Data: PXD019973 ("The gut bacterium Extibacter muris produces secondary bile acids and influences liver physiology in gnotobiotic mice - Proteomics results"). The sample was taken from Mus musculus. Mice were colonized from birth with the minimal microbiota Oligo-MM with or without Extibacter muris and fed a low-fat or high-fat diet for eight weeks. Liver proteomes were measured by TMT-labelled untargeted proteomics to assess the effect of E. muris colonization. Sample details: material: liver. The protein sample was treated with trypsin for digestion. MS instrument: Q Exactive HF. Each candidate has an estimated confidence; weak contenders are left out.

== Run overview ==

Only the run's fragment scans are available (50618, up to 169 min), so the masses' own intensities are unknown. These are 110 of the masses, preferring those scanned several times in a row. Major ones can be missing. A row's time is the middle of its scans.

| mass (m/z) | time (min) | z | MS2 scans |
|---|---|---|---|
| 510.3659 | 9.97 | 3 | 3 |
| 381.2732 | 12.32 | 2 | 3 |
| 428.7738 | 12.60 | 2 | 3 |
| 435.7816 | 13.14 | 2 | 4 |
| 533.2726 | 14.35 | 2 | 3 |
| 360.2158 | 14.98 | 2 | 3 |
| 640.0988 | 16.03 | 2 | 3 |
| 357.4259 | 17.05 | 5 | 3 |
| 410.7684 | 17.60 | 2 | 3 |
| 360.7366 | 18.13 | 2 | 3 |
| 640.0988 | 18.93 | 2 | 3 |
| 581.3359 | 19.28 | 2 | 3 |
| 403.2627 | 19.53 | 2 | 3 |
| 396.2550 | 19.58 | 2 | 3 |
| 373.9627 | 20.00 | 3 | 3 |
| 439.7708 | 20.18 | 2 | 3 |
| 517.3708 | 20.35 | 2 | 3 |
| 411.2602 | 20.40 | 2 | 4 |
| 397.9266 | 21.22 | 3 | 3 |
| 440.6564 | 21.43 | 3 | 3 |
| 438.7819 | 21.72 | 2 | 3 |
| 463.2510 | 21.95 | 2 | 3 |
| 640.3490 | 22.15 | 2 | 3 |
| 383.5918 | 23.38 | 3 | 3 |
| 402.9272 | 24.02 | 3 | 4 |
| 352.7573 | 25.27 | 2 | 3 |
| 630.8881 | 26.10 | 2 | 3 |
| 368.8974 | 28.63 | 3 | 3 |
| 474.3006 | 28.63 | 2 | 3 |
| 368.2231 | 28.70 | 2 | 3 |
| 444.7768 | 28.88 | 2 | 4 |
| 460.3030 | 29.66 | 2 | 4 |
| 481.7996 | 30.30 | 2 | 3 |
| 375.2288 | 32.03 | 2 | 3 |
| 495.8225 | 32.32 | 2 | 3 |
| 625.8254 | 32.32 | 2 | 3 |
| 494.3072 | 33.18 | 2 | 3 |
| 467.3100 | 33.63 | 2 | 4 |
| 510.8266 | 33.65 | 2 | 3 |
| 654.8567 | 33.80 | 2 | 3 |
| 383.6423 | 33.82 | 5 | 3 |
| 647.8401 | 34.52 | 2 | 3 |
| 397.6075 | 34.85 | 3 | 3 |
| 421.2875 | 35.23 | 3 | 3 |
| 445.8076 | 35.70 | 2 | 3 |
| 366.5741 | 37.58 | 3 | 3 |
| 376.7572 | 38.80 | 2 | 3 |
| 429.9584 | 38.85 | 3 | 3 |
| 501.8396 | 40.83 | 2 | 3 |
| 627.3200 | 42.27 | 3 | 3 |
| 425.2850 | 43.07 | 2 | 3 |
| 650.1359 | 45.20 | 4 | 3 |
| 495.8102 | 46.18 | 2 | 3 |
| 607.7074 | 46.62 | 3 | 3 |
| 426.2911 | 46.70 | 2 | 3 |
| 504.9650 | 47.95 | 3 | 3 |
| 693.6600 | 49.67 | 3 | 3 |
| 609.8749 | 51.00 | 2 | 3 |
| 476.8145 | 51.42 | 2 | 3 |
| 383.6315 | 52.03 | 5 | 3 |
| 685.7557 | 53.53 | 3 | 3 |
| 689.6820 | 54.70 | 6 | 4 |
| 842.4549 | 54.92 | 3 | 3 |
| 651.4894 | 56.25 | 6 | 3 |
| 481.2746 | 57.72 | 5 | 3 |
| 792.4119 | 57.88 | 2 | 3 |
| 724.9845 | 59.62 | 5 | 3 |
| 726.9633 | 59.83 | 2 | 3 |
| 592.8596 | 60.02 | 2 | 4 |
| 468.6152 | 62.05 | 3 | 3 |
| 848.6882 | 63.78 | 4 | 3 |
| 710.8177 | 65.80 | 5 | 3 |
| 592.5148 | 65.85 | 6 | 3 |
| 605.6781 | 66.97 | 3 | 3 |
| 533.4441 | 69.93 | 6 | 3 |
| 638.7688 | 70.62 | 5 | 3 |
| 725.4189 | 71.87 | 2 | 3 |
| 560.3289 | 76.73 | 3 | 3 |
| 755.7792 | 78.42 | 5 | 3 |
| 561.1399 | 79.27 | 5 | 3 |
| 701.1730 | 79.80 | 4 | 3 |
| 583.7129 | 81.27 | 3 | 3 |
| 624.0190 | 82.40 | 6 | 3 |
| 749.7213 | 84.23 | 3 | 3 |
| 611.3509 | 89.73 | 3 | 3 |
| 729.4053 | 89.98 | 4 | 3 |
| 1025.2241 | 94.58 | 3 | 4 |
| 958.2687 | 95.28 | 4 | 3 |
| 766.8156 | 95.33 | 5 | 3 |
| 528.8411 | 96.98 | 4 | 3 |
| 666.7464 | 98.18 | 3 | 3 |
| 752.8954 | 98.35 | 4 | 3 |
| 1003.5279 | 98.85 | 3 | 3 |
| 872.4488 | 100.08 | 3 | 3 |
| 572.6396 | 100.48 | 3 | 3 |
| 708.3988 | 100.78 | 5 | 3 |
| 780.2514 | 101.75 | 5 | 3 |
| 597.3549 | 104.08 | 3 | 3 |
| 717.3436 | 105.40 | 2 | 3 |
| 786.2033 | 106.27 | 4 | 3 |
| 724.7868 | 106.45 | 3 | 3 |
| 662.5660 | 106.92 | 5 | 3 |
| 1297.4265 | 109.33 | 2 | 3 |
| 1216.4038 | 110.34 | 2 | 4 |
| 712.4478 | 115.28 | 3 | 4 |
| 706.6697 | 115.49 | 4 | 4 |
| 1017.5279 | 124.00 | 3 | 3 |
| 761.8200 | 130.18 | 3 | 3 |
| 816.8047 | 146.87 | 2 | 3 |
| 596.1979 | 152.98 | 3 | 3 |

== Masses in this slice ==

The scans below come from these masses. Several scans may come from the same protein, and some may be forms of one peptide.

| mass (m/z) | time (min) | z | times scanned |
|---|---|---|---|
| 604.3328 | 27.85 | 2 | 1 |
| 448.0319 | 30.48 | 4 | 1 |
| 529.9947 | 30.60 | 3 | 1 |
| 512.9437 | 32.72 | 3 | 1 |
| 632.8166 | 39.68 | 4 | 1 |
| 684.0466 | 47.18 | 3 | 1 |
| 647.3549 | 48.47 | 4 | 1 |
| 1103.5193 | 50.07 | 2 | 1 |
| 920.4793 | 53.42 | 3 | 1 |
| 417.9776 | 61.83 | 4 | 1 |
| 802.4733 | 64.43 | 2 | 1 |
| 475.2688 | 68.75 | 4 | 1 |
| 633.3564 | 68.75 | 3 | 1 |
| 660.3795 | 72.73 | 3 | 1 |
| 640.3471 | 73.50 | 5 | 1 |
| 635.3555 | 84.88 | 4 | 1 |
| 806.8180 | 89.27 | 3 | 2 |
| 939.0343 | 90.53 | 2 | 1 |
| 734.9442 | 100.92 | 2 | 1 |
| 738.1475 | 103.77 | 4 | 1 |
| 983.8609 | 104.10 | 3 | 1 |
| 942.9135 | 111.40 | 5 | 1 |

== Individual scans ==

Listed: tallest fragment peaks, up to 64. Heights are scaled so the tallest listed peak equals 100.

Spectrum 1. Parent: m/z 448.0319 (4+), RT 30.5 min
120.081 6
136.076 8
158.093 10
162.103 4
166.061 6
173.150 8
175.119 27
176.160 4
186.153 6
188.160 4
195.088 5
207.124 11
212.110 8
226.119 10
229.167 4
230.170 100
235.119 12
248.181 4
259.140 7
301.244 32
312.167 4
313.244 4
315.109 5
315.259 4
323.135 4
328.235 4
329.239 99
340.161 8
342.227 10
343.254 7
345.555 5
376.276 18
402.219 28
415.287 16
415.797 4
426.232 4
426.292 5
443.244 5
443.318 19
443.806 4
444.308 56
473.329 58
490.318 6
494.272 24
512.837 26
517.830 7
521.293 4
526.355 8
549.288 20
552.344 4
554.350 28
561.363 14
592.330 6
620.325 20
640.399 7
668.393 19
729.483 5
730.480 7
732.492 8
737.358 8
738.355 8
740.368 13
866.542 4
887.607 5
Assignment: (tmt)-VPQNPHGK(tmt)PK(tmt)
Conf.: firm, 99%
From: Nucleolin (Ncl, P09405)
Explained peaks: [(376.28, "y1 +K(tmt)"), (473.33, "y2 +P"), (415.80, "y3^2 +K(tmt)"), (887.61, "y4 +G"), (444.31, "y4^2"), (512.84, "y5^2 +H"), (342.23, "y5^3"), (561.36, "y6^2 +P"), (329.24, "b1 +(tmt)-V"), (426.29, "b2 +P"), (554.35, "b3 +Q"), (668.39, "b4 +N"), (443.24, "b6-NH3^2"), (301.24, "a1"), (526.36, "a3"), (640.40, "a4"), (195.09, "HG internal"), (207.12, "PH-CO internal"), (226.12, "PQ internal"), (235.12, "PH internal"), (340.16, "PQN internal"), (415.29, "GK(tmt) internal"), (552.34, "HGK(tmt) internal"), (230.17, "intact tag")]

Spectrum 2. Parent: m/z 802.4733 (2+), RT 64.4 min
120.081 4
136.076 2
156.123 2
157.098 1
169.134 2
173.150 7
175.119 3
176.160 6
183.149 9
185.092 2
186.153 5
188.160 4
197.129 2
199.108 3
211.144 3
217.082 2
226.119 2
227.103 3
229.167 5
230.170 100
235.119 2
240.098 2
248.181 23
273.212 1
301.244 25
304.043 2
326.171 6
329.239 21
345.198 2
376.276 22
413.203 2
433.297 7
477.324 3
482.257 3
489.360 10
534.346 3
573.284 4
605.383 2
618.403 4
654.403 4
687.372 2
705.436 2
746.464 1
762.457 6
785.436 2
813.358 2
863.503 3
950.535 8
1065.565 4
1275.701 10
Assignment: (tmt)-VPLDSTGSELK(tmt)
Conf.: good, 90%
From: Ubiquitin domain-containing protein UBFD1 (Ubfd1, Q78JW9)
Explained peaks: [(376.28, "y1 +K(tmt)"), (489.36, "y2 +L"), (618.40, "y3 +E"), (705.44, "y4 +S"), (762.46, "y5 +G"), (863.50, "y6 +T"), (950.54, "y7 +S"), (1065.57, "y8 +D"), (1275.70, "y10 +PL"), (329.24, "b1 +(tmt)-V"), (654.40, "b4 +PLD"), (301.24, "a1"), (326.17, "PLD internal"), (413.20, "PLDS internal"), (230.17, "intact tag")]

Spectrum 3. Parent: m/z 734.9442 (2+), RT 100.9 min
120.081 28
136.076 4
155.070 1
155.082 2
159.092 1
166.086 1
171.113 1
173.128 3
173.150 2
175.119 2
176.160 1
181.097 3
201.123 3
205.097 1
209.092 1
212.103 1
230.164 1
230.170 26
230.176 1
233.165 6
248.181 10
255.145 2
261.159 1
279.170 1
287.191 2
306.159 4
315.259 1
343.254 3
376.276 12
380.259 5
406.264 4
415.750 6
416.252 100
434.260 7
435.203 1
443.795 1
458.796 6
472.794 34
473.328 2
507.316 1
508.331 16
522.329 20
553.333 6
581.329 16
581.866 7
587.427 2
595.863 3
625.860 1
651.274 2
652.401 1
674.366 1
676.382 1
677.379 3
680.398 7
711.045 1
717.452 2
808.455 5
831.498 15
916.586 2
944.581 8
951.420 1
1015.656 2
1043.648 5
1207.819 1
Assignment: no peptide assigned
Several fragments fit a peptide of similar m/z: (tmt)-GFFVQPTVFSNVTDEMR [z=3] - y1 175.12, y2 306.16, b2 434.26, y3 435.20, b3 581.33, y5 651.27, b4 680.40, b5 808.46, y8 951.42

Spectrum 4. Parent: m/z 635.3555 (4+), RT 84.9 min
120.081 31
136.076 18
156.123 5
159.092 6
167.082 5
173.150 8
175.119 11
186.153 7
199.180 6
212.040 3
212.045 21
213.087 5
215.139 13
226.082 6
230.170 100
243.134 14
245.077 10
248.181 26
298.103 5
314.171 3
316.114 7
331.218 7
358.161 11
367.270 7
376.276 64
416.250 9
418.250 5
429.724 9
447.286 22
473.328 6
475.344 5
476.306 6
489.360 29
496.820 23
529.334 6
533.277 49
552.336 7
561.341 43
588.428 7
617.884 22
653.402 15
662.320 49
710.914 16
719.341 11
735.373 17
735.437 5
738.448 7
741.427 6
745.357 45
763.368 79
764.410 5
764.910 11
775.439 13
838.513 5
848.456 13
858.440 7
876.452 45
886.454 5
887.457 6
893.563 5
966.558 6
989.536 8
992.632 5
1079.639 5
Assignment: (tmt)-TSDETLLEDAIEVC(cam)K(tmt)K(tmt)
Conf.: firm, 99%
From: Ubiquitin carboxyl-terminal hydrolase isozyme L3 (Uchl3, Q9JKB1)
Explained peaks: [(376.28, "y1 +K(tmt)"), (367.27, "y2^2 +K(tmt)"), (893.56, "y3 +C(cam)"), (447.29, "y3^2"), (992.63, "y4 +V"), (496.82, "y4^2"), (561.34, "y5^2 +E"), (617.88, "y6^2 +I"), (653.40, "y7^2 +A"), (710.91, "y8^2 +D"), (775.44, "y9^2 +E"), (331.22, "b1 +(tmt)-T"), (418.25, "b2 +S"), (533.28, "b3 +D"), (662.32, "b4 +E"), (763.37, "b5 +T"), (876.45, "b6 +L"), (989.54, "b7 +L"), (552.34, "y5-H2O^2"), (745.36, "b5-H2O"), (858.44, "b6-H2O"), (735.37, "a5"), (848.46, "a6"), (215.14, "TL internal"), (243.13, "LE internal"), (245.08, "DE internal"), (298.10, "EDA-H2O internal"), (314.17, "AIE internal"), (316.11, "EDA internal"), (358.16, "LED internal"), (230.17, "intact tag")]

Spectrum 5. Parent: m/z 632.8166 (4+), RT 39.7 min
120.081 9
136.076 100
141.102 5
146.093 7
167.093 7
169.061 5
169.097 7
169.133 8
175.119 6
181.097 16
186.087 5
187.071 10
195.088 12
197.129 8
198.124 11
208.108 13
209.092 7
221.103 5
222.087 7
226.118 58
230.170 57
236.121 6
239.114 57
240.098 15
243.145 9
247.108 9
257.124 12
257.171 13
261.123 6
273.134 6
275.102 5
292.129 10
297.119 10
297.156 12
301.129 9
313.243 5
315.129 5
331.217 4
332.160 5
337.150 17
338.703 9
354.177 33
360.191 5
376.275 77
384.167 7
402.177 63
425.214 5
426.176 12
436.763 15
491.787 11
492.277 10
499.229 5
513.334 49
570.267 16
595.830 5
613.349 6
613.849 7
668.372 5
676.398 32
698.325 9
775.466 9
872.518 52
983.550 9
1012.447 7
Assignment: THYPAQQGEYQPQQPVYHK(tmt)
Conf.: firm, 99%
From: BAG family molecular chaperone regulator 3 (Bag3, Q9JLV1)
Explained peaks: [(376.28, "y1 +K(tmt)"), (513.33, "y2 +H"), (257.17, "y2^2"), (676.40, "y3 +Y"), (338.70, "y3^2"), (775.47, "y4 +V"), (872.52, "y5 +P"), (436.76, "y5^2"), (613.35, "y8^2 +PQQ"), (239.11, "b2 +TH"), (402.18, "b3 +Y"), (499.23, "b4 +P"), (570.27, "b5 +A"), (698.33, "b6 +Q"), (1012.45, "b9 +QGE"), (983.55, "y6-NH3"), (492.28, "y6-NH3^2"), (221.10, "b2-H2O"), (384.17, "b3-H2O"), (141.10, "PA-CO internal"), (169.06, "GE-H2O internal"), (169.10, "PA internal"), (169.13, "PV-CO internal"), (186.09, "QG internal"), (187.07, "GE internal"), (197.13, "PV internal"), (198.12, "QP-CO internal"), (226.12, "QP internal"), (257.12, "QQ internal"), (261.12, "YP internal"), (273.13, "HY-CO internal"), (292.13, "YQ internal"), (297.12, "QGE-H2O internal"), (297.16, "PAQ internal"), (301.13, "HY internal"), (315.13, "QGE internal"), (332.16, "YPA internal"), (354.18, "QPQ internal"), (360.19, "PVY internal"), (425.21, "PAQQ internal"), (136.08, "imm(Y)"), (230.17, "intact tag"), (613.85, "y8^2 M+1")]

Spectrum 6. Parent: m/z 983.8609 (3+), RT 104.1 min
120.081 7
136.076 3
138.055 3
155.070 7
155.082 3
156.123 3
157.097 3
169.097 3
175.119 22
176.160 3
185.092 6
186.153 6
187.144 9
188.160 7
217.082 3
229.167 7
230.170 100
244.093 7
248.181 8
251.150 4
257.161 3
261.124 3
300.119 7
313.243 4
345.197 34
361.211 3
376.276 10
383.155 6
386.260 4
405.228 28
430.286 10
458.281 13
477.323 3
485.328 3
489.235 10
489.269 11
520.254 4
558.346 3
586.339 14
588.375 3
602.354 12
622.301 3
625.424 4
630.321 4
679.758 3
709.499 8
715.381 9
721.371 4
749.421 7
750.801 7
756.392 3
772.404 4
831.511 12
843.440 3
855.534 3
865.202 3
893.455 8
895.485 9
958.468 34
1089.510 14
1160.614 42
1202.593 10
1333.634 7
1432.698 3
Assignment: (tmt)-DIQEGADMLMVK(tmt)PGLPYLDMVR
Conf.: firm, 99%
From: Delta-aminolevulinic acid dehydratase (Alad, P10518)
Explained peaks: [(175.12, "y1 +R"), (405.23, "y3 +MV"), (520.25, "y4 +D"), (893.46, "y7 +PYL"), (1160.61, "y10 +PGL"), (345.20, "b1 +(tmt)-D"), (458.28, "b2 +I"), (586.34, "b3 +Q"), (715.38, "b4 +E"), (772.40, "b5 +G"), (843.44, "b6 +A"), (958.47, "b7 +D"), (1089.51, "b8 +M"), (1202.59, "b9 +L"), (1333.63, "b10 +M"), (1432.70, "b11 +V"), (895.49, "b12^2 +K(tmt)"), (257.16, "y2-NH3"), (430.29, "a2"), (558.35, "a3"), (155.08, "PG internal"), (244.09, "GAD internal"), (261.12, "PY internal"), (489.24, "PYLD internal"), (588.38, "MVK(tmt) internal"), (625.42, "K(tmt)PGL internal"), (136.08, "imm(Y)"), (230.17, "intact tag")]

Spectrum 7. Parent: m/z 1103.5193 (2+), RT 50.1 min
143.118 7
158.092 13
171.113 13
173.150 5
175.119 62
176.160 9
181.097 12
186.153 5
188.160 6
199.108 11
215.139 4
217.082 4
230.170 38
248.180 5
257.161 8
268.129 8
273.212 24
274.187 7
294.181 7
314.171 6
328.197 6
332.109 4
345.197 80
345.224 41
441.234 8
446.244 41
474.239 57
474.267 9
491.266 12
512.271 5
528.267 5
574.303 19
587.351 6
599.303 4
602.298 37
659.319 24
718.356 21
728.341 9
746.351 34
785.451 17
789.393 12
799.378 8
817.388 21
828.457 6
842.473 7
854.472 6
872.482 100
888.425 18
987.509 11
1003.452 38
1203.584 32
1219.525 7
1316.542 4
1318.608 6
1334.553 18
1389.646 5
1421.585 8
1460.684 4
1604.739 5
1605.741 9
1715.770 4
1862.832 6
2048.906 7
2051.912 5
Assignment: (tmt)-DEQGSAADSEDSPTIEAVR
Conf.: firm, 99%
From: Delta-aminolevulinic acid dehydratase (Alad, P10518)
Explained peaks: [(175.12, "y1 +R"), (274.19, "y2 +V"), (345.22, "y3 +A"), (474.27, "y4 +E"), (587.35, "y5 +I"), (785.45, "y7 +PT"), (872.48, "y8 +S"), (987.51, "y9 +D"), (1203.58, "y11 +SE"), (1318.61, "y12 +D"), (1389.65, "y13 +A"), (1460.68, "y14 +A"), (1604.74, "y16 +GS"), (345.20, "b1 +(tmt)-D"), (474.24, "b2 +E"), (602.30, "b3 +Q"), (659.32, "b4 +G"), (746.35, "b5 +S"), (817.39, "b6 +A"), (888.43, "b7 +A"), (1003.45, "b8 +D"), (1219.53, "b10 +SE"), (1334.55, "b11 +D"), (1421.59, "b12 +S"), (158.09, "y1-NH3"), (257.16, "y2-NH3"), (328.20, "y3-NH3"), (854.47, "y8-H2O"), (728.34, "b5-H2O"), (799.38, "b6-H2O"), (1316.54, "b11-H2O"), (446.24, "a2"), (574.30, "a3"), (718.36, "a5"), (789.39, "a6"), (143.12, "AV-CO internal"), (171.11, "AV internal"), (181.10, "PT-H2O internal"), (199.11, "PT internal"), (215.14, "TI internal"), (217.08, "SE internal"), (314.17, "IEA internal"), (332.11, "DSE internal"), (441.23, "PTIE internal"), (512.27, "PTIEA internal"), (230.17, "intact tag"), (1605.74, "y16 M+1")]

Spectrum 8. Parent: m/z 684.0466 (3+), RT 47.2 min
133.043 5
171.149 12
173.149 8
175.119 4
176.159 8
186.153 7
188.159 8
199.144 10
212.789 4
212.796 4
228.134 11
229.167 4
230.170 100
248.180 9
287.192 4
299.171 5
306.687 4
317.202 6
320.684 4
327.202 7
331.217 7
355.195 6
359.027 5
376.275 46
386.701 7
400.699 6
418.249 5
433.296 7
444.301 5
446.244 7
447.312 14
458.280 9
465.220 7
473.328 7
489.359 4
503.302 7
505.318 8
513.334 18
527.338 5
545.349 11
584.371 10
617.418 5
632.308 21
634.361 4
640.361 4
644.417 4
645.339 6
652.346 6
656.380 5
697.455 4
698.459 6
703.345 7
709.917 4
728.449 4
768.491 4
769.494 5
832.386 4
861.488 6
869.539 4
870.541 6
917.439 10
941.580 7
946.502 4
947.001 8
Assignment: (tmt)-SEADAEK(tmt)NLEEK(tmt)
Conf.: firm, 99%
From: Nucleolin (Ncl, P09405)
Explained peaks: [(376.28, "y1 +K(tmt)"), (505.32, "y2 +E"), (634.36, "y3 +E"), (861.49, "y5 +NL"), (709.92, "y8^2 +AEK(tmt)"), (317.20, "b1 +(tmt)-S"), (446.24, "b2 +E"), (632.31, "b4 +AD"), (703.35, "b5 +A"), (832.39, "b6 +E"), (652.35, "b8^2 +K(tmt)N"), (418.25, "a2"), (230.17, "intact tag")]

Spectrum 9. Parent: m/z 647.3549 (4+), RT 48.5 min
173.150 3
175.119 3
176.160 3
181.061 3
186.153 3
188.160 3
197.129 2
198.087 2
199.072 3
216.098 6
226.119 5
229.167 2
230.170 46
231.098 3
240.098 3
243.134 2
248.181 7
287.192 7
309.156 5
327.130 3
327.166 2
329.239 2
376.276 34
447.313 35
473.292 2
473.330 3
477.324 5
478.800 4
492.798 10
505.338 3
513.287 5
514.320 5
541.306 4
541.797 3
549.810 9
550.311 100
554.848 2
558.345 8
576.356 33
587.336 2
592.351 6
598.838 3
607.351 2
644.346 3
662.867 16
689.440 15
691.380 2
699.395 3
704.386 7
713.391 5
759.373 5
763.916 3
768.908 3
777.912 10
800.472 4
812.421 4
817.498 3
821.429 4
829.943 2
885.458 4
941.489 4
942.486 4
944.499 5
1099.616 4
Assignment: (tmt)-GPENK(tmt)DPQTESQQLEAK(tmt)
Conf.: firm, 99%
From: BAG family molecular chaperone regulator 3 (Bag3, Q9JLV1)
Explained peaks: [(376.28, "y1 +K(tmt)"), (447.31, "y2 +A"), (576.36, "y3 +E"), (689.44, "y4 +L"), (817.50, "y5 +Q"), (287.19, "b1 +(tmt)-G"), (513.29, "b3 +PE"), (492.80, "b5^2 +NK(tmt)"), (1099.62, "b6 +D"), (550.31, "b6^2"), (598.84, "b7^2 +P"), (662.87, "b8^2 +Q"), (713.39, "b9^2 +T"), (777.91, "b10^2 +E"), (821.43, "b11^2 +S"), (885.46, "b12^2 +Q"), (558.35, "y3-H2O"), (800.47, "y5-NH3"), (541.31, "b6-H2O^2"), (541.80, "b6-NH3^2"), (704.39, "b9-H2O^2"), (768.91, "b10-H2O^2"), (812.42, "b11-H2O^2"), (198.09, "SQ-H2O internal"), (216.10, "SQ internal"), (226.12, "PQ internal"), (231.10, "TE internal"), (243.13, "LE internal"), (309.16, "PQT-H2O internal"), (327.17, "PQT internal"), (473.29, "K(tmt)D internal"), (587.34, "NK(tmt)D internal"), (230.17, "intact tag")]

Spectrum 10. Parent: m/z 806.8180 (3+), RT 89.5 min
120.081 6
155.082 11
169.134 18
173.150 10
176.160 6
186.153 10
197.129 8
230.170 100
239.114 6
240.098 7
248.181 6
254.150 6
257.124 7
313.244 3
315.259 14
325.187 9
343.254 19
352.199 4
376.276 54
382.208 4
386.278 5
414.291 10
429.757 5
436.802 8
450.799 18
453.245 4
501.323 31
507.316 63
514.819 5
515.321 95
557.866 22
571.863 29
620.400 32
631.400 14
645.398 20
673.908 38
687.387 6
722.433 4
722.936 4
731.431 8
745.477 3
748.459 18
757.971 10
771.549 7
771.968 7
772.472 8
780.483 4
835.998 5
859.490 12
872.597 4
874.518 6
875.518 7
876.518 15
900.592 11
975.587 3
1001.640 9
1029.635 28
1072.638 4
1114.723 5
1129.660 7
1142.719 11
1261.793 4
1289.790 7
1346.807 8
Assignment: (tmt)-IAK(tmt)EEIFGPVQQIMK(tmt)
Conf.: firm, 99%
From: Aldehyde dehydrogenase 1A1 (Aldh1a1, P24549) (or a close relative)
Explained peaks: [(376.28, "y1 +K(tmt)"), (507.32, "y2 +M"), (620.40, "y3 +I"), (748.46, "y4 +Q"), (876.52, "y5 +Q"), (975.59, "y6 +V"), (1072.64, "y7 +P"), (1129.66, "y8 +G"), (343.25, "b1 +(tmt)-I"), (414.29, "b2 +A"), (771.55, "b3 +K(tmt)"), (386.28, "b3^2"), (900.59, "b4 +E"), (450.80, "b4^2"), (1029.64, "b5 +E"), (515.32, "b5^2"), (1142.72, "b6 +I"), (571.86, "b6^2"), (1289.79, "b7 +F"), (645.40, "b7^2"), (1346.81, "b8 +G"), (673.91, "b8^2"), (722.43, "b9^2 +P"), (771.97, "b10^2 +V"), (836.00, "b11^2 +Q"), (731.43, "y4-NH3"), (859.49, "y5-NH3"), (315.26, "a1"), (872.60, "a4"), (1001.64, "a5"), (1114.72, "a6"), (1261.79, "a7"), (155.08, "GP internal"), (169.13, "PV-CO internal"), (197.13, "PV internal"), (254.15, "GPV internal"), (257.12, "QQ internal"), (325.19, "PVQ internal"), (382.21, "GPVQ internal"), (453.25, "PVQQ internal"), (687.39, "AK(tmt)EE internal"), (120.08, "imm(F)"), (230.17, "intact tag"), (722.94, "b9^2 M+1"), (772.47, "b10^2 M+1")]

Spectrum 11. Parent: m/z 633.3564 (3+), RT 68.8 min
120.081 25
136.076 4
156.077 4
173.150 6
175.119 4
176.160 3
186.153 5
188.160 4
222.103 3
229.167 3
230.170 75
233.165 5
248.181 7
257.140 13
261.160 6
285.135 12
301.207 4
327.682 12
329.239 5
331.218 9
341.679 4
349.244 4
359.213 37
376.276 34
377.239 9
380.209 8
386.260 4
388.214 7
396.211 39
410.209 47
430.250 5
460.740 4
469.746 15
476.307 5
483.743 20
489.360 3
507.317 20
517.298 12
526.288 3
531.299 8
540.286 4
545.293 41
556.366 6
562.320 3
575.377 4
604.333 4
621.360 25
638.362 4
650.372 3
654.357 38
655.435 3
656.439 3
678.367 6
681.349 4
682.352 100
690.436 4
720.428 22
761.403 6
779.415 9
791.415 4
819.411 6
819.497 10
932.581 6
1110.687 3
Assignment: (tmt)-EWHHFLVVNMK(tmt)
Conf.: firm, 99%
From: Phosphatidylethanolamine-binding protein 1 (Pebp1, P70296) (or a close relative)
Explained peaks: [(376.28, "y1 +K(tmt)"), (507.32, "y2 +M"), (621.36, "y3 +N"), (720.43, "y4 +V"), (819.50, "y5 +V"), (932.58, "y6 +L"), (359.21, "b1 +(tmt)-E"), (545.29, "b2 +W"), (682.35, "b3 +H"), (341.68, "b3^2"), (819.41, "b4 +H"), (410.21, "b4^2"), (483.74, "b5^2 +F"), (540.29, "b6^2 +L"), (604.33, "y3-NH3"), (331.22, "a1"), (517.30, "a2"), (654.36, "a3"), (791.42, "a4"), (233.17, "FL-CO internal"), (257.14, "HF-CO internal"), (261.16, "FL internal"), (285.14, "HF internal"), (120.08, "imm(F)"), (230.17, "intact tag")]

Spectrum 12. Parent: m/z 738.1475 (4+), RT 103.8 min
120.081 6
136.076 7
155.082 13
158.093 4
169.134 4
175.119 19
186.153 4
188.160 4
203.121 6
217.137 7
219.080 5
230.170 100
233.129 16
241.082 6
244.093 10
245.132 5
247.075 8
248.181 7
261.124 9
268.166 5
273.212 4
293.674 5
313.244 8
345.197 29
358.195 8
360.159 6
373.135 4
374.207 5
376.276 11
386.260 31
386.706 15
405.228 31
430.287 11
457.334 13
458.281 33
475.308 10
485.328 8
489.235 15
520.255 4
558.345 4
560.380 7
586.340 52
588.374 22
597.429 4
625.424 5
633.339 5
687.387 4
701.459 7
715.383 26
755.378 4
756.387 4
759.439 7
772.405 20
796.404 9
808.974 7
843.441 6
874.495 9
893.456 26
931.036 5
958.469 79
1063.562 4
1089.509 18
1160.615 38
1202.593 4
Same neutral mass as scan 6, in a different charge state and at about the same time. Recurring here: scan 6's b7, b8, b9, y1, y3, y4, y7 and y10.
Assignment: (tmt)-DIQEGADMLMVK(tmt)PGLPYLDMVR
Conf.: firm, 99%
From: Delta-aminolevulinic acid dehydratase (Alad, P10518)
Explained peaks: [(175.12, "y1 +R"), (405.23, "y3 +MV"), (520.26, "y4 +D"), (633.34, "y5 +L"), (796.40, "y6 +Y"), (893.46, "y7 +P"), (1063.56, "y9 +GL"), (1160.62, "y10 +P"), (759.44, "y11^2 +K(tmt)"), (808.97, "y12^2 +V"), (874.50, "y13^2 +M"), (931.04, "y14^2 +L"), (345.20, "b1 +(tmt)-D"), (458.28, "b2 +I"), (586.34, "b3 +Q"), (715.38, "b4 +E"), (772.41, "b5 +G"), (843.44, "b6 +A"), (958.47, "b7 +D"), (1089.51, "b8 +M"), (1202.59, "b9 +L"), (158.09, "y1-NH3"), (755.38, "b5-NH3"), (430.29, "a2"), (558.35, "a3"), (687.39, "a4"), (155.08, "PG internal"), (217.14, "ML-CO internal"), (219.08, "DM-CO internal"), (233.13, "PY-CO internal"), (244.09, "GAD internal"), (245.13, "ML internal"), (247.08, "DM internal"), (261.12, "PY internal"), (268.17, "PGL internal"), (360.16, "DML internal"), (373.14, "EGAD internal"), (374.21, "LPY internal"), (457.33, "VK(tmt) internal"), (489.24, "PYLD internal"), (588.37, "MVK(tmt) internal"), (625.42, "K(tmt)PGL internal"), (701.46, "LMVK(tmt) internal"), (136.08, "imm(Y)"), (230.17, "intact tag")]

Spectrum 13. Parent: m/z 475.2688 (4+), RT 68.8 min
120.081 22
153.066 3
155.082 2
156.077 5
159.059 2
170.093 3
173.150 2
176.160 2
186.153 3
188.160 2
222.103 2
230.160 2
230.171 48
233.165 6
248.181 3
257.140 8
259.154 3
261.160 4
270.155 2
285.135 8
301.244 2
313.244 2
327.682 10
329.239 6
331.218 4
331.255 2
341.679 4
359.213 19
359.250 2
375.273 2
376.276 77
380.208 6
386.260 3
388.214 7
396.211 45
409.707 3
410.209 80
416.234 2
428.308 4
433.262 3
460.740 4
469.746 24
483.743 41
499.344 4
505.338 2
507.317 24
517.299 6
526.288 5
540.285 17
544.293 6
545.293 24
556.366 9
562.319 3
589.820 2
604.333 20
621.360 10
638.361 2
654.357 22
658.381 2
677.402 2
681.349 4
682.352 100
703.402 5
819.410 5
Same neutral mass as scan 11, at another charge and at about the same time. Shared peaks include scan 11's b3^2, b4, b4^2, b5^2, b6^2, y1, y2 and y3.
Assignment: (tmt)-EWHHFLVVNMK(tmt)
Conf.: firm, 99%
From: Phosphatidylethanolamine-binding protein 1 (Pebp1, P70296) (or a close relative)
Explained peaks: [(376.28, "y1 +K(tmt)"), (507.32, "y2 +M"), (621.36, "y3 +N"), (359.21, "b1 +(tmt)-E"), (545.29, "b2 +W"), (682.35, "b3 +H"), (341.68, "b3^2"), (819.41, "b4 +H"), (410.21, "b4^2"), (483.74, "b5^2 +F"), (540.29, "b6^2 +L"), (589.82, "b7^2 +V"), (359.25, "y1-NH3"), (604.33, "y3-NH3"), (703.40, "y4-NH3"), (331.22, "a1"), (517.30, "a2"), (654.36, "a3"), (233.17, "FL-CO internal"), (257.14, "HF-CO internal"), (261.16, "FL internal"), (285.14, "HF internal"), (120.08, "imm(F)"), (230.17, "intact tag")]

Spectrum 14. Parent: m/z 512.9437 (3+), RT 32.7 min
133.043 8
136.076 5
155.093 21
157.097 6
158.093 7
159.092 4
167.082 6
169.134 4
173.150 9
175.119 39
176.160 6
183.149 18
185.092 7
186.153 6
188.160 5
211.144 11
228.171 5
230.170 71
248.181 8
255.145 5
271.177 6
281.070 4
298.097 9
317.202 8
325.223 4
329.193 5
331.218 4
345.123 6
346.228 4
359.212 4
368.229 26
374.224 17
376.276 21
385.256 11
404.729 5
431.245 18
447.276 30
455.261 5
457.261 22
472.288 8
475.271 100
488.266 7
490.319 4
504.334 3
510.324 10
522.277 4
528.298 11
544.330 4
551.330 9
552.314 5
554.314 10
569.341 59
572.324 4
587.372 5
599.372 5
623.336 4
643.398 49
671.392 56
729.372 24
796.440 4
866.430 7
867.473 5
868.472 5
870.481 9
Assignment: (tmt)-SGTPVHC(cam)PSPIR
Conf.: firm, 99%
From: BAG family molecular chaperone regulator 3 (Bag3, Q9JLV1)
Explained peaks: [(175.12, "y1 +R"), (385.26, "y3 +PI"), (472.29, "y4 +S"), (569.34, "y5 +P"), (729.37, "y6 +C(cam)"), (866.43, "y7 +H"), (317.20, "b1 +(tmt)-S"), (374.22, "b2 +G"), (475.27, "b3 +T"), (572.32, "b4 +P"), (671.39, "b5 +V"), (404.73, "b6^2 +H"), (158.09, "y1-NH3"), (271.18, "y2-NH3"), (368.23, "y3-NH3"), (455.26, "y4-NH3"), (551.33, "y5-H2O"), (552.31, "y5-NH3"), (457.26, "b3-H2O"), (554.31, "b4-H2O"), (346.23, "a2"), (447.28, "a3"), (544.33, "a4"), (643.40, "a5"), (157.10, "PS-CO internal"), (167.08, "PS-H2O internal"), (183.15, "PI-CO internal"), (185.09, "PS internal"), (211.14, "PI internal"), (298.10, "HC(cam) internal"), (345.12, "C(cam)PS internal"), (133.04, "imm(C(cam))"), (230.17, "intact tag")]

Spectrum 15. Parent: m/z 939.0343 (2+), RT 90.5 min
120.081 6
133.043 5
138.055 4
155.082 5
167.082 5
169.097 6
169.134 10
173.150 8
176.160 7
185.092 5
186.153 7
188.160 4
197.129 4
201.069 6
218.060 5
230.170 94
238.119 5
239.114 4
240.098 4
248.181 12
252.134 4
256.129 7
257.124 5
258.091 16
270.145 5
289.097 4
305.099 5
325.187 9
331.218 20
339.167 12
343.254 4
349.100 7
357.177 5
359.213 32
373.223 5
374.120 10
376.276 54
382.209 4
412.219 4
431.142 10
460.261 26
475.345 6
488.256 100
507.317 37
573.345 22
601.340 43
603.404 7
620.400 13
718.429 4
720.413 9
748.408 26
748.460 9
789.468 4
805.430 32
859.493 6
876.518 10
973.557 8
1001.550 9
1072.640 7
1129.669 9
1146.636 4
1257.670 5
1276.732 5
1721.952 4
Against scan 10, this peptide measures about 541.38 Da lighter. The peaks in common include that scan's y1, y2, y3, y4, y5, y7 and y8. Shifted by that mass: scan 10's b4 to 359.21 (b1 here), b5 to 488.26 (b2 here), b6 to 601.34 (b3 here), b7 to 748.41 (b4 here), b8 to 805.43 (b5 here).
Assignment: (tmt)-EEIFGPVQQIMK(tmt)
Conf.: firm, 99%
From: Aldehyde dehydrogenase 1A1 (Aldh1a1, P24549) (or a close relative)
Explained peaks: [(376.28, "y1 +K(tmt)"), (507.32, "y2 +M"), (620.40, "y3 +I"), (748.46, "y4 +Q"), (876.52, "y5 +Q"), (1072.64, "y7 +PV"), (1129.67, "y8 +G"), (1276.73, "y9 +F"), (359.21, "b1 +(tmt)-E"), (488.26, "b2 +E"), (601.34, "b3 +I"), (748.41, "b4 +F"), (805.43, "b5 +G"), (1001.55, "b7 +PV"), (1257.67, "b9 +QQ"), (859.49, "y5-NH3"), (331.22, "a1"), (460.26, "a2"), (573.35, "a3"), (720.41, "a4"), (973.56, "a7"), (155.08, "GP internal"), (169.13, "PV-CO internal"), (197.13, "PV internal"), (257.12, "QQ internal"), (325.19, "PVQ internal"), (382.21, "GPVQ internal"), (120.08, "imm(F)"), (230.17, "intact tag")]

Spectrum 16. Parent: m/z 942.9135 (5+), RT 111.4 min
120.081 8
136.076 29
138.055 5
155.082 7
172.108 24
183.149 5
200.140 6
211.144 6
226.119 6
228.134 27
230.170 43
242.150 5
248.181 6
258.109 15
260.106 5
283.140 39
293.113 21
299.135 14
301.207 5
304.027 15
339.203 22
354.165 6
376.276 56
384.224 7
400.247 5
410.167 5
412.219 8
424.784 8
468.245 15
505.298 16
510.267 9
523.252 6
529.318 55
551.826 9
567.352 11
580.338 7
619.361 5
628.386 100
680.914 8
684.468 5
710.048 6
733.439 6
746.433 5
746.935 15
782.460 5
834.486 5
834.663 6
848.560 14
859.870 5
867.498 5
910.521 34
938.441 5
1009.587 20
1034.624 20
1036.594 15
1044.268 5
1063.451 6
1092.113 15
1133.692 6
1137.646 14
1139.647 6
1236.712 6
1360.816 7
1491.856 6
Assignment: (tmt)-AIDVPGQVQVYELQPSNLEAEQPLQEIMGAVVADK(tmt)DK(tmt) with an M+1 precursor
Conf.: fair, 80%
From: BAG family molecular chaperone regulator 3 (Bag3, Q9JLV1), if the peptide is right
Explained peaks: [(376.28, "y1 +K(tmt)"), (848.56, "y3 +K(tmt)D"), (424.78, "y3^2"), (1034.62, "y5 +AD"), (1133.69, "y6 +V"), (567.35, "y6^2"), (1360.82, "y9 +GAV"), (680.91, "y9^2"), (1491.86, "y10 +M"), (746.43, "y10^2"), (867.50, "y12^2 +EI"), (1036.59, "y15^2 +PLQ"), (301.21, "b1 +(tmt)-A"), (529.32, "b3 +ID"), (628.39, "b4 +V"), (782.46, "b6 +PG"), (910.52, "b7 +Q"), (1009.59, "b8 +V"), (1137.65, "b9 +Q"), (1236.71, "b10 +V"), (1092.11, "y16-NH3^2"), (155.08, "PG internal"), (183.15, "PL-CO internal"), (200.14, "QV-CO internal"), (211.14, "PL internal"), (226.12, "QP internal"), (228.13, "QV internal"), (242.15, "LQ internal"), (258.11, "EQ internal"), (260.11, "MGA internal"), (283.14, "PGQ internal"), (293.11, "YE internal"), (299.14, "PSN internal"), (339.20, "LQP internal"), (412.22, "PSNL internal"), (468.25, "ELQP internal"), (510.27, "PGQVQ internal"), (136.08, "imm(Y)"), (230.17, "intact tag"), (746.94, "y10^2 M+1")]

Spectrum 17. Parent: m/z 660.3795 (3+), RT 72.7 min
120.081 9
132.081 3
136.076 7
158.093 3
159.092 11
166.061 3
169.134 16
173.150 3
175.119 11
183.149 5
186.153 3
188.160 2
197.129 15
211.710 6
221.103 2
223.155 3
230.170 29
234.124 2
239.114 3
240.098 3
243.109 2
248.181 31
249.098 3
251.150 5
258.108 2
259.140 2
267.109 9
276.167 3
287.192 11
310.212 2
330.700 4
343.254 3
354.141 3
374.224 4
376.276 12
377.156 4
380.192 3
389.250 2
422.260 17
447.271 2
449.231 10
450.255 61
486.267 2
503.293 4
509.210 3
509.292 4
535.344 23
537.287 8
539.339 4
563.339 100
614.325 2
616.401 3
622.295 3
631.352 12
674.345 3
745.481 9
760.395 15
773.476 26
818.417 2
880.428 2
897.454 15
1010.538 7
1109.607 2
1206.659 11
Assignment: (tmt)-GYIPIPVIHEQNITR
Conf.: firm, 99%
From: BAG family molecular chaperone regulator 3 (Bag3, Q9JLV1)
Explained peaks: [(175.12, "y1 +R"), (276.17, "y2 +T"), (389.25, "y3 +I"), (503.29, "y4 +N"), (631.35, "y5 +Q"), (760.40, "y6 +E"), (897.45, "y7 +H"), (449.23, "y7^2"), (1010.54, "y8 +I"), (1109.61, "y9 +V"), (1206.66, "y10 +P"), (287.19, "b1 +(tmt)-G"), (450.26, "b2 +Y"), (563.34, "b3 +I"), (773.48, "b5 +PI"), (158.09, "y1-NH3"), (259.14, "y2-NH3"), (486.27, "y4-NH3"), (614.33, "y5-NH3"), (880.43, "y7-NH3"), (422.26, "a2"), (535.34, "a3"), (745.48, "a5"), (169.13, "PV-CO internal"), (197.13, "PV internal"), (223.16, "IH-CO internal"), (239.11, "HE-CO internal"), (240.10, "EQ-H2O internal"), (243.11, "QN internal"), (249.10, "HE-H2O internal"), (251.15, "IH internal"), (258.11, "EQ internal"), (267.11, "HE internal"), (310.21, "IPV internal"), (380.19, "IHE internal"), (447.27, "PVIH internal"), (509.21, "HEQN internal"), (136.08, "imm(Y)"), (230.17, "intact tag")]

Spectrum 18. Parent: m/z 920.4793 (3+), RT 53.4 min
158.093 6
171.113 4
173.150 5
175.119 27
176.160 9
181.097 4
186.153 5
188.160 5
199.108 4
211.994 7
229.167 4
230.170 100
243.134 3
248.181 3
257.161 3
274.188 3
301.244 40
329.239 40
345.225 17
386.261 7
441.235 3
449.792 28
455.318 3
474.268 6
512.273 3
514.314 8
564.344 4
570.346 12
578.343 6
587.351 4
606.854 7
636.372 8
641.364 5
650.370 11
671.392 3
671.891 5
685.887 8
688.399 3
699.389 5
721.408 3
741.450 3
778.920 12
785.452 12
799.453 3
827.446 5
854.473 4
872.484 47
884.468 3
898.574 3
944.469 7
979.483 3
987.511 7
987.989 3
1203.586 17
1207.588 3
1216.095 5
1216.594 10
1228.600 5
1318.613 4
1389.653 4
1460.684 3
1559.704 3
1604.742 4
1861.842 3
Against scan 7, the neutral mass is about 553.39 Da heavier. The peaks in common include that scan's y7, y8, y9, y11, y12, y13, y14 and y16. Moved by the same mass: that scan's b1 to 898.57 (b4 here).
Assignment: (tmt)-VPK(tmt)DEQGSAADSEDSPTIEAVR
Conf.: firm, 99%
From: Delta-aminolevulinic acid dehydratase (Alad, P10518)
Explained peaks: [(175.12, "y1 +R"), (274.19, "y2 +V"), (345.23, "y3 +A"), (474.27, "y4 +E"), (587.35, "y5 +I"), (688.40, "y6 +T"), (785.45, "y7 +P"), (872.48, "y8 +S"), (987.51, "y9 +D"), (1203.59, "y11 +SE"), (1318.61, "y12 +D"), (1389.65, "y13 +A"), (1460.68, "y14 +A"), (1604.74, "y16 +GS"), (1861.84, "y18 +EQ"), (1216.10, "y21^2 +PK(tmt)D"), (329.24, "b1 +(tmt)-V"), (898.57, "b4 +PK(tmt)D"), (449.79, "b4^2"), (514.31, "b5^2 +E"), (578.34, "b6^2 +Q"), (606.85, "b7^2 +G"), (650.37, "b8^2 +S"), (685.89, "b9^2 +A"), (721.41, "b10^2 +A"), (778.92, "b11^2 +D"), (944.47, "b14^2 +SED"), (987.99, "b15^2 +S"), (158.09, "y1-NH3"), (257.16, "y2-NH3"), (854.47, "y8-H2O"), (1207.59, "y21-NH3^2"), (641.36, "b8-H2O^2"), (301.24, "a1"), (171.11, "AV internal"), (181.10, "PT-H2O internal"), (199.11, "PT internal"), (243.13, "IE internal"), (441.24, "PTIE internal"), (455.32, "PK(tmt) internal"), (512.27, "PTIEA internal"), (570.35, "PK(tmt)D internal"), (699.39, "PK(tmt)DE internal"), (827.45, "PK(tmt)DEQ internal"), (884.47, "PK(tmt)DEQG internal"), (230.17, "intact tag"), (1216.59, "y21^2 M+1")]

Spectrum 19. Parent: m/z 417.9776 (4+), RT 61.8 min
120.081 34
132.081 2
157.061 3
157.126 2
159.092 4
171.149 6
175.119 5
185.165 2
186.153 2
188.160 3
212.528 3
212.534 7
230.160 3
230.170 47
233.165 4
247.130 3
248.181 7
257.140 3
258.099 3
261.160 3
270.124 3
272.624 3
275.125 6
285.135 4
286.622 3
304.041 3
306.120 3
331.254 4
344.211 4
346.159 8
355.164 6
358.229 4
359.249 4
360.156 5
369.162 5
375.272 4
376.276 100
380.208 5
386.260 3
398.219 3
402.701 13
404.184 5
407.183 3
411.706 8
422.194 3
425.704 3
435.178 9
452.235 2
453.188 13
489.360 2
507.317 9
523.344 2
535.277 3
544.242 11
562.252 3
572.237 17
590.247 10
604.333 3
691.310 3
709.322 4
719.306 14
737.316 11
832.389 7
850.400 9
Against scan 13, the neutral mass is about 229.16 Da lighter. The peaks in common include scan 13's y1 and y2. Moved by the same mass, divided by the ion's charge: scan 13's b3 to 453.19, b4 to 590.25, b5^2 to 369.16, b6^2 to 425.70.
Assignment: EWHHFLVVNMK(tmt)
Conf.: firm, 99%
From: Phosphatidylethanolamine-binding protein 1 (Pebp1, P70296) (or a close relative)
Explained peaks: [(376.28, "y1 +K(tmt)"), (507.32, "y2 +M"), (453.19, "b3 +EWH"), (590.25, "b4 +H"), (737.32, "b5 +F"), (369.16, "b5^2"), (850.40, "b6 +L"), (425.70, "b6^2"), (359.25, "y1-NH3"), (604.33, "y3-NH3"), (435.18, "b3-H2O"), (572.24, "b4-H2O"), (286.62, "b4-H2O^2"), (719.31, "b5-H2O"), (360.16, "b5-H2O^2"), (832.39, "b6-H2O"), (562.25, "a4"), (709.32, "a5"), (233.17, "FL-CO internal"), (247.13, "HH-CO internal"), (257.14, "HF-CO internal"), (261.16, "FL internal"), (275.13, "HH internal"), (285.14, "HF internal"), (398.22, "HFL internal"), (422.19, "HHF internal"), (535.28, "HHFL internal"), (120.08, "imm(F)"), (159.09, "imm(W)"), (230.17, "intact tag")]

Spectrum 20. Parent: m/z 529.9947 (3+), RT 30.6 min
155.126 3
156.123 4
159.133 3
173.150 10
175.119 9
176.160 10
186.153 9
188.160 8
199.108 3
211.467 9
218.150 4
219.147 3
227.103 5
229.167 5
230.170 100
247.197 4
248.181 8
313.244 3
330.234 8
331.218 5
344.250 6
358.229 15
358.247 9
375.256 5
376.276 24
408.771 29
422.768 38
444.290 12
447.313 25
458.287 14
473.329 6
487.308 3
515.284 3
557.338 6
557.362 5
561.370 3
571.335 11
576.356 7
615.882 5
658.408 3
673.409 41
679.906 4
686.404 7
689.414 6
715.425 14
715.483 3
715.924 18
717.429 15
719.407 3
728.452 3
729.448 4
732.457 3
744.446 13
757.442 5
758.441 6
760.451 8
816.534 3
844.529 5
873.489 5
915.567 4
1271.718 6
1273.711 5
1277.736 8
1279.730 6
Assignment: (tmt)-QK(tmt)EAPEAK(tmt)
Conf.: firm, 99%
From: Nucleolin (Ncl, P09405)
Explained peaks: [(376.28, "y1 +K(tmt)"), (447.31, "y2 +A"), (576.36, "y3 +E"), (673.41, "y4 +P"), (744.45, "y5 +A"), (873.49, "y6 +E"), (615.88, "y7^2 +K(tmt)"), (358.23, "b1 +(tmt)-Q"), (715.48, "b2 +K(tmt)"), (358.25, "b2^2"), (844.53, "b3 +E"), (422.77, "b3^2"), (915.57, "b4 +A"), (458.29, "b4^2"), (571.34, "b6^2 +PE"), (330.23, "a1"), (816.53, "a3"), (230.17, "intact tag")]

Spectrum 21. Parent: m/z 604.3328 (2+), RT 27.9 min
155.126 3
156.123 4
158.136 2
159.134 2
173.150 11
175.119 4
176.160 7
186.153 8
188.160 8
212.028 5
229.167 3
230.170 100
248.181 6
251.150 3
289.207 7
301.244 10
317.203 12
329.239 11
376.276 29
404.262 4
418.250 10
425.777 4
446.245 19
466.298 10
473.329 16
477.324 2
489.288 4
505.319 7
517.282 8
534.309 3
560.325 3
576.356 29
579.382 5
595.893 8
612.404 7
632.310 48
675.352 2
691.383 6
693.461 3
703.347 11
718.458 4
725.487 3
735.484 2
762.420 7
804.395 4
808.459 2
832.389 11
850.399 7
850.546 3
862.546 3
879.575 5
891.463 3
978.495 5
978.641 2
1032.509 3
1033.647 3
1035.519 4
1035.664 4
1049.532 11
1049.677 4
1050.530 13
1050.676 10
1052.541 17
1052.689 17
Compared with scan 8, the neutral mass is about 842.47 Da lighter. Shared peaks include that scan's b1, b2, b4, b5, b6, y1 and y2.
Assignment: (tmt)-SEADAEK(tmt)
Conf.: firm, 99%
From: Nucleolin (Ncl, P09405)
Explained peaks: [(376.28, "y1 +K(tmt)"), (505.32, "y2 +E"), (576.36, "y3 +A"), (691.38, "y4 +D"), (762.42, "y5 +A"), (891.46, "y6 +E"), (317.20, "b1 +(tmt)-S"), (446.25, "b2 +E"), (517.28, "b3 +A"), (632.31, "b4 +D"), (703.35, "b5 +A"), (832.39, "b6 +E"), (289.21, "a1"), (418.25, "a2"), (489.29, "a3"), (675.35, "a5"), (804.40, "a6"), (230.17, "intact tag")]

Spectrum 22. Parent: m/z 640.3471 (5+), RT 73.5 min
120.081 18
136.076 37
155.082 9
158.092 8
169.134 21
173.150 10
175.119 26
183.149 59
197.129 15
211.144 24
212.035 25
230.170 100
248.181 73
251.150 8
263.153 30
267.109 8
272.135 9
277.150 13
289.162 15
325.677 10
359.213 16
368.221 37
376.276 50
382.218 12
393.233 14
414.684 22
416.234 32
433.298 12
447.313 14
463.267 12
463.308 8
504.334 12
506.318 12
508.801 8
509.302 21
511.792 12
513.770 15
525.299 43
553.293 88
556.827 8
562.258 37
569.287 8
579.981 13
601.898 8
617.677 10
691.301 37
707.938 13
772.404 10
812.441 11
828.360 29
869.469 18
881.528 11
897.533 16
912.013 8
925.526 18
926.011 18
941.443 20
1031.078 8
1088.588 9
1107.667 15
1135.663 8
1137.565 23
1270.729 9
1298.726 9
Assignment: (tmt)-EGHPIYPQLRPGYIPIPVLHEGSENR
Conf.: firm, 99%
From: BAG family molecular chaperone regulator 3 (Bag3, Q9JLV1)
Explained peaks: [(175.12, "y1 +R"), (289.16, "y2 +N"), (562.26, "y5 +GSE"), (691.30, "y6 +E"), (828.36, "y7 +H"), (414.68, "y7^2"), (941.44, "y8 +L"), (1137.57, "y10 +PV"), (569.29, "y10^2"), (359.21, "b1 +(tmt)-E"), (416.23, "b2 +G"), (553.29, "b3 +H"), (277.15, "b3^2"), (325.68, "b4^2 +P"), (382.22, "b5^2 +I"), (869.47, "b13^2"), (579.98, "b13^3"), (926.01, "b14^2 +I"), (617.68, "b14^3"), (1031.08, "b16^2 +PI"), (158.09, "y1-NH3"), (272.14, "y2-NH3"), (525.30, "a3"), (155.08, "PG internal"), (169.13, "PV-CO internal"), (183.15, "PI-CO internal"), (197.13, "PV internal"), (211.14, "PI internal"), (251.15, "LH internal"), (267.11, "HE internal"), (136.08, "imm(Y)"), (230.17, "intact tag")]

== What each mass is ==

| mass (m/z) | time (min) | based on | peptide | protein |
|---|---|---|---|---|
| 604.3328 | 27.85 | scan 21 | (tmt)-SEADAEK(tmt) | Ncl |
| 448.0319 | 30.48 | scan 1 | (tmt)-VPQNPHGK(tmt)PK(tmt) | Ncl |
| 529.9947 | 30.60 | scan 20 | (tmt)-QK(tmt)EAPEAK(tmt) | Ncl |
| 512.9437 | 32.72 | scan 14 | (tmt)-SGTPVHC(cam)PSPIR | Bag3 |
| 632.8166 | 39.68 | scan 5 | THYPAQQGEYQPQQPVYHK(tmt) | Bag3 |
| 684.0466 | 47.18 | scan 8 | (tmt)-SEADAEK(tmt)NLEEK(tmt) | Ncl |
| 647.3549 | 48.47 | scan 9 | (tmt)-GPENK(tmt)DPQTESQQLEAK(tmt) | Bag3 |
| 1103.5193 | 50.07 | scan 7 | (tmt)-DEQGSAADSEDSPTIEAVR | Alad |
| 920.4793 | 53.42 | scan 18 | (tmt)-VPK(tmt)DEQGSAADSEDSPTIEAVR | Alad |
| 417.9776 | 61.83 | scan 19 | EWHHFLVVNMK(tmt) | Pebp1 (or a close relative) |
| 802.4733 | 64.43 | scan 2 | (tmt)-VPLDSTGSELK(tmt) | Ubfd1 |
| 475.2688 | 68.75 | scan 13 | (tmt)-EWHHFLVVNMK(tmt) | Pebp1 (or a close relative) |
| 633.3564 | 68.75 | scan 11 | (tmt)-EWHHFLVVNMK(tmt) | Pebp1 (or a close relative) |
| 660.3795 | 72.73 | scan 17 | (tmt)-GYIPIPVIHEQNITR | Bag3 |
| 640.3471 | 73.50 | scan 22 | (tmt)-EGHPIYPQLRPGYIPIPVLHEGSENR | Bag3 |
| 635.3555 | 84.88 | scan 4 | (tmt)-TSDETLLEDAIEVC(cam)K(tmt)K(tmt) | Uchl3 |
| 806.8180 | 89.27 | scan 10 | (tmt)-IAK(tmt)EEIFGPVQQIMK(tmt) | Aldh1a1 (or a close relative) |
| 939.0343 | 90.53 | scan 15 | (tmt)-EEIFGPVQQIMK(tmt) | Aldh1a1 (or a close relative) |
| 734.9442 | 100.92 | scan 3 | unknown | - |
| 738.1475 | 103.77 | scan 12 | (tmt)-DIQEGADMLMVK(tmt)PGLPYLDMVR | Alad |
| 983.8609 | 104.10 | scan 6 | (tmt)-DIQEGADMLMVK(tmt)PGLPYLDMVR | Alad |
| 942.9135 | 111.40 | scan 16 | (tmt)-AIDVPGQVQVYELQPSNLEAEQPLQEIMGAVVADK(tmt)DK(tmt) with an M+1 precursor (uncertain) | Bag3, if the peptide is right |

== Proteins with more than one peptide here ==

- Scans 1, 8, 20 and 21: 4 peptides of Nucleolin (Ncl, P09405). These scans cover residues 289-296, 440-451 and 515-524 of its 707 residues.
- Scans 5, 9, 14, 17 and 22: 5 peptides of BAG family molecular chaperone regulator 3 (Bag3, Q9JLV1). These scans cover residues 83-108, 210-224, 237-255, 289-300 and 541-557 of its 577 residues. Scan 16 may belong here too.
- Scans 6, 7, 12 and 18: 3 peptides of Delta-aminolevulinic acid dehydratase (Alad, P10518). These scans cover residues 85-106 and 241-262 of its 330 residues.
- Scans 10 and 15: 2 peptides of Aldehyde dehydrogenase 1A1 (Aldh1a1, P24549). These scans cover residues 396-410 of its 501 residues. Each could also come from a close relative.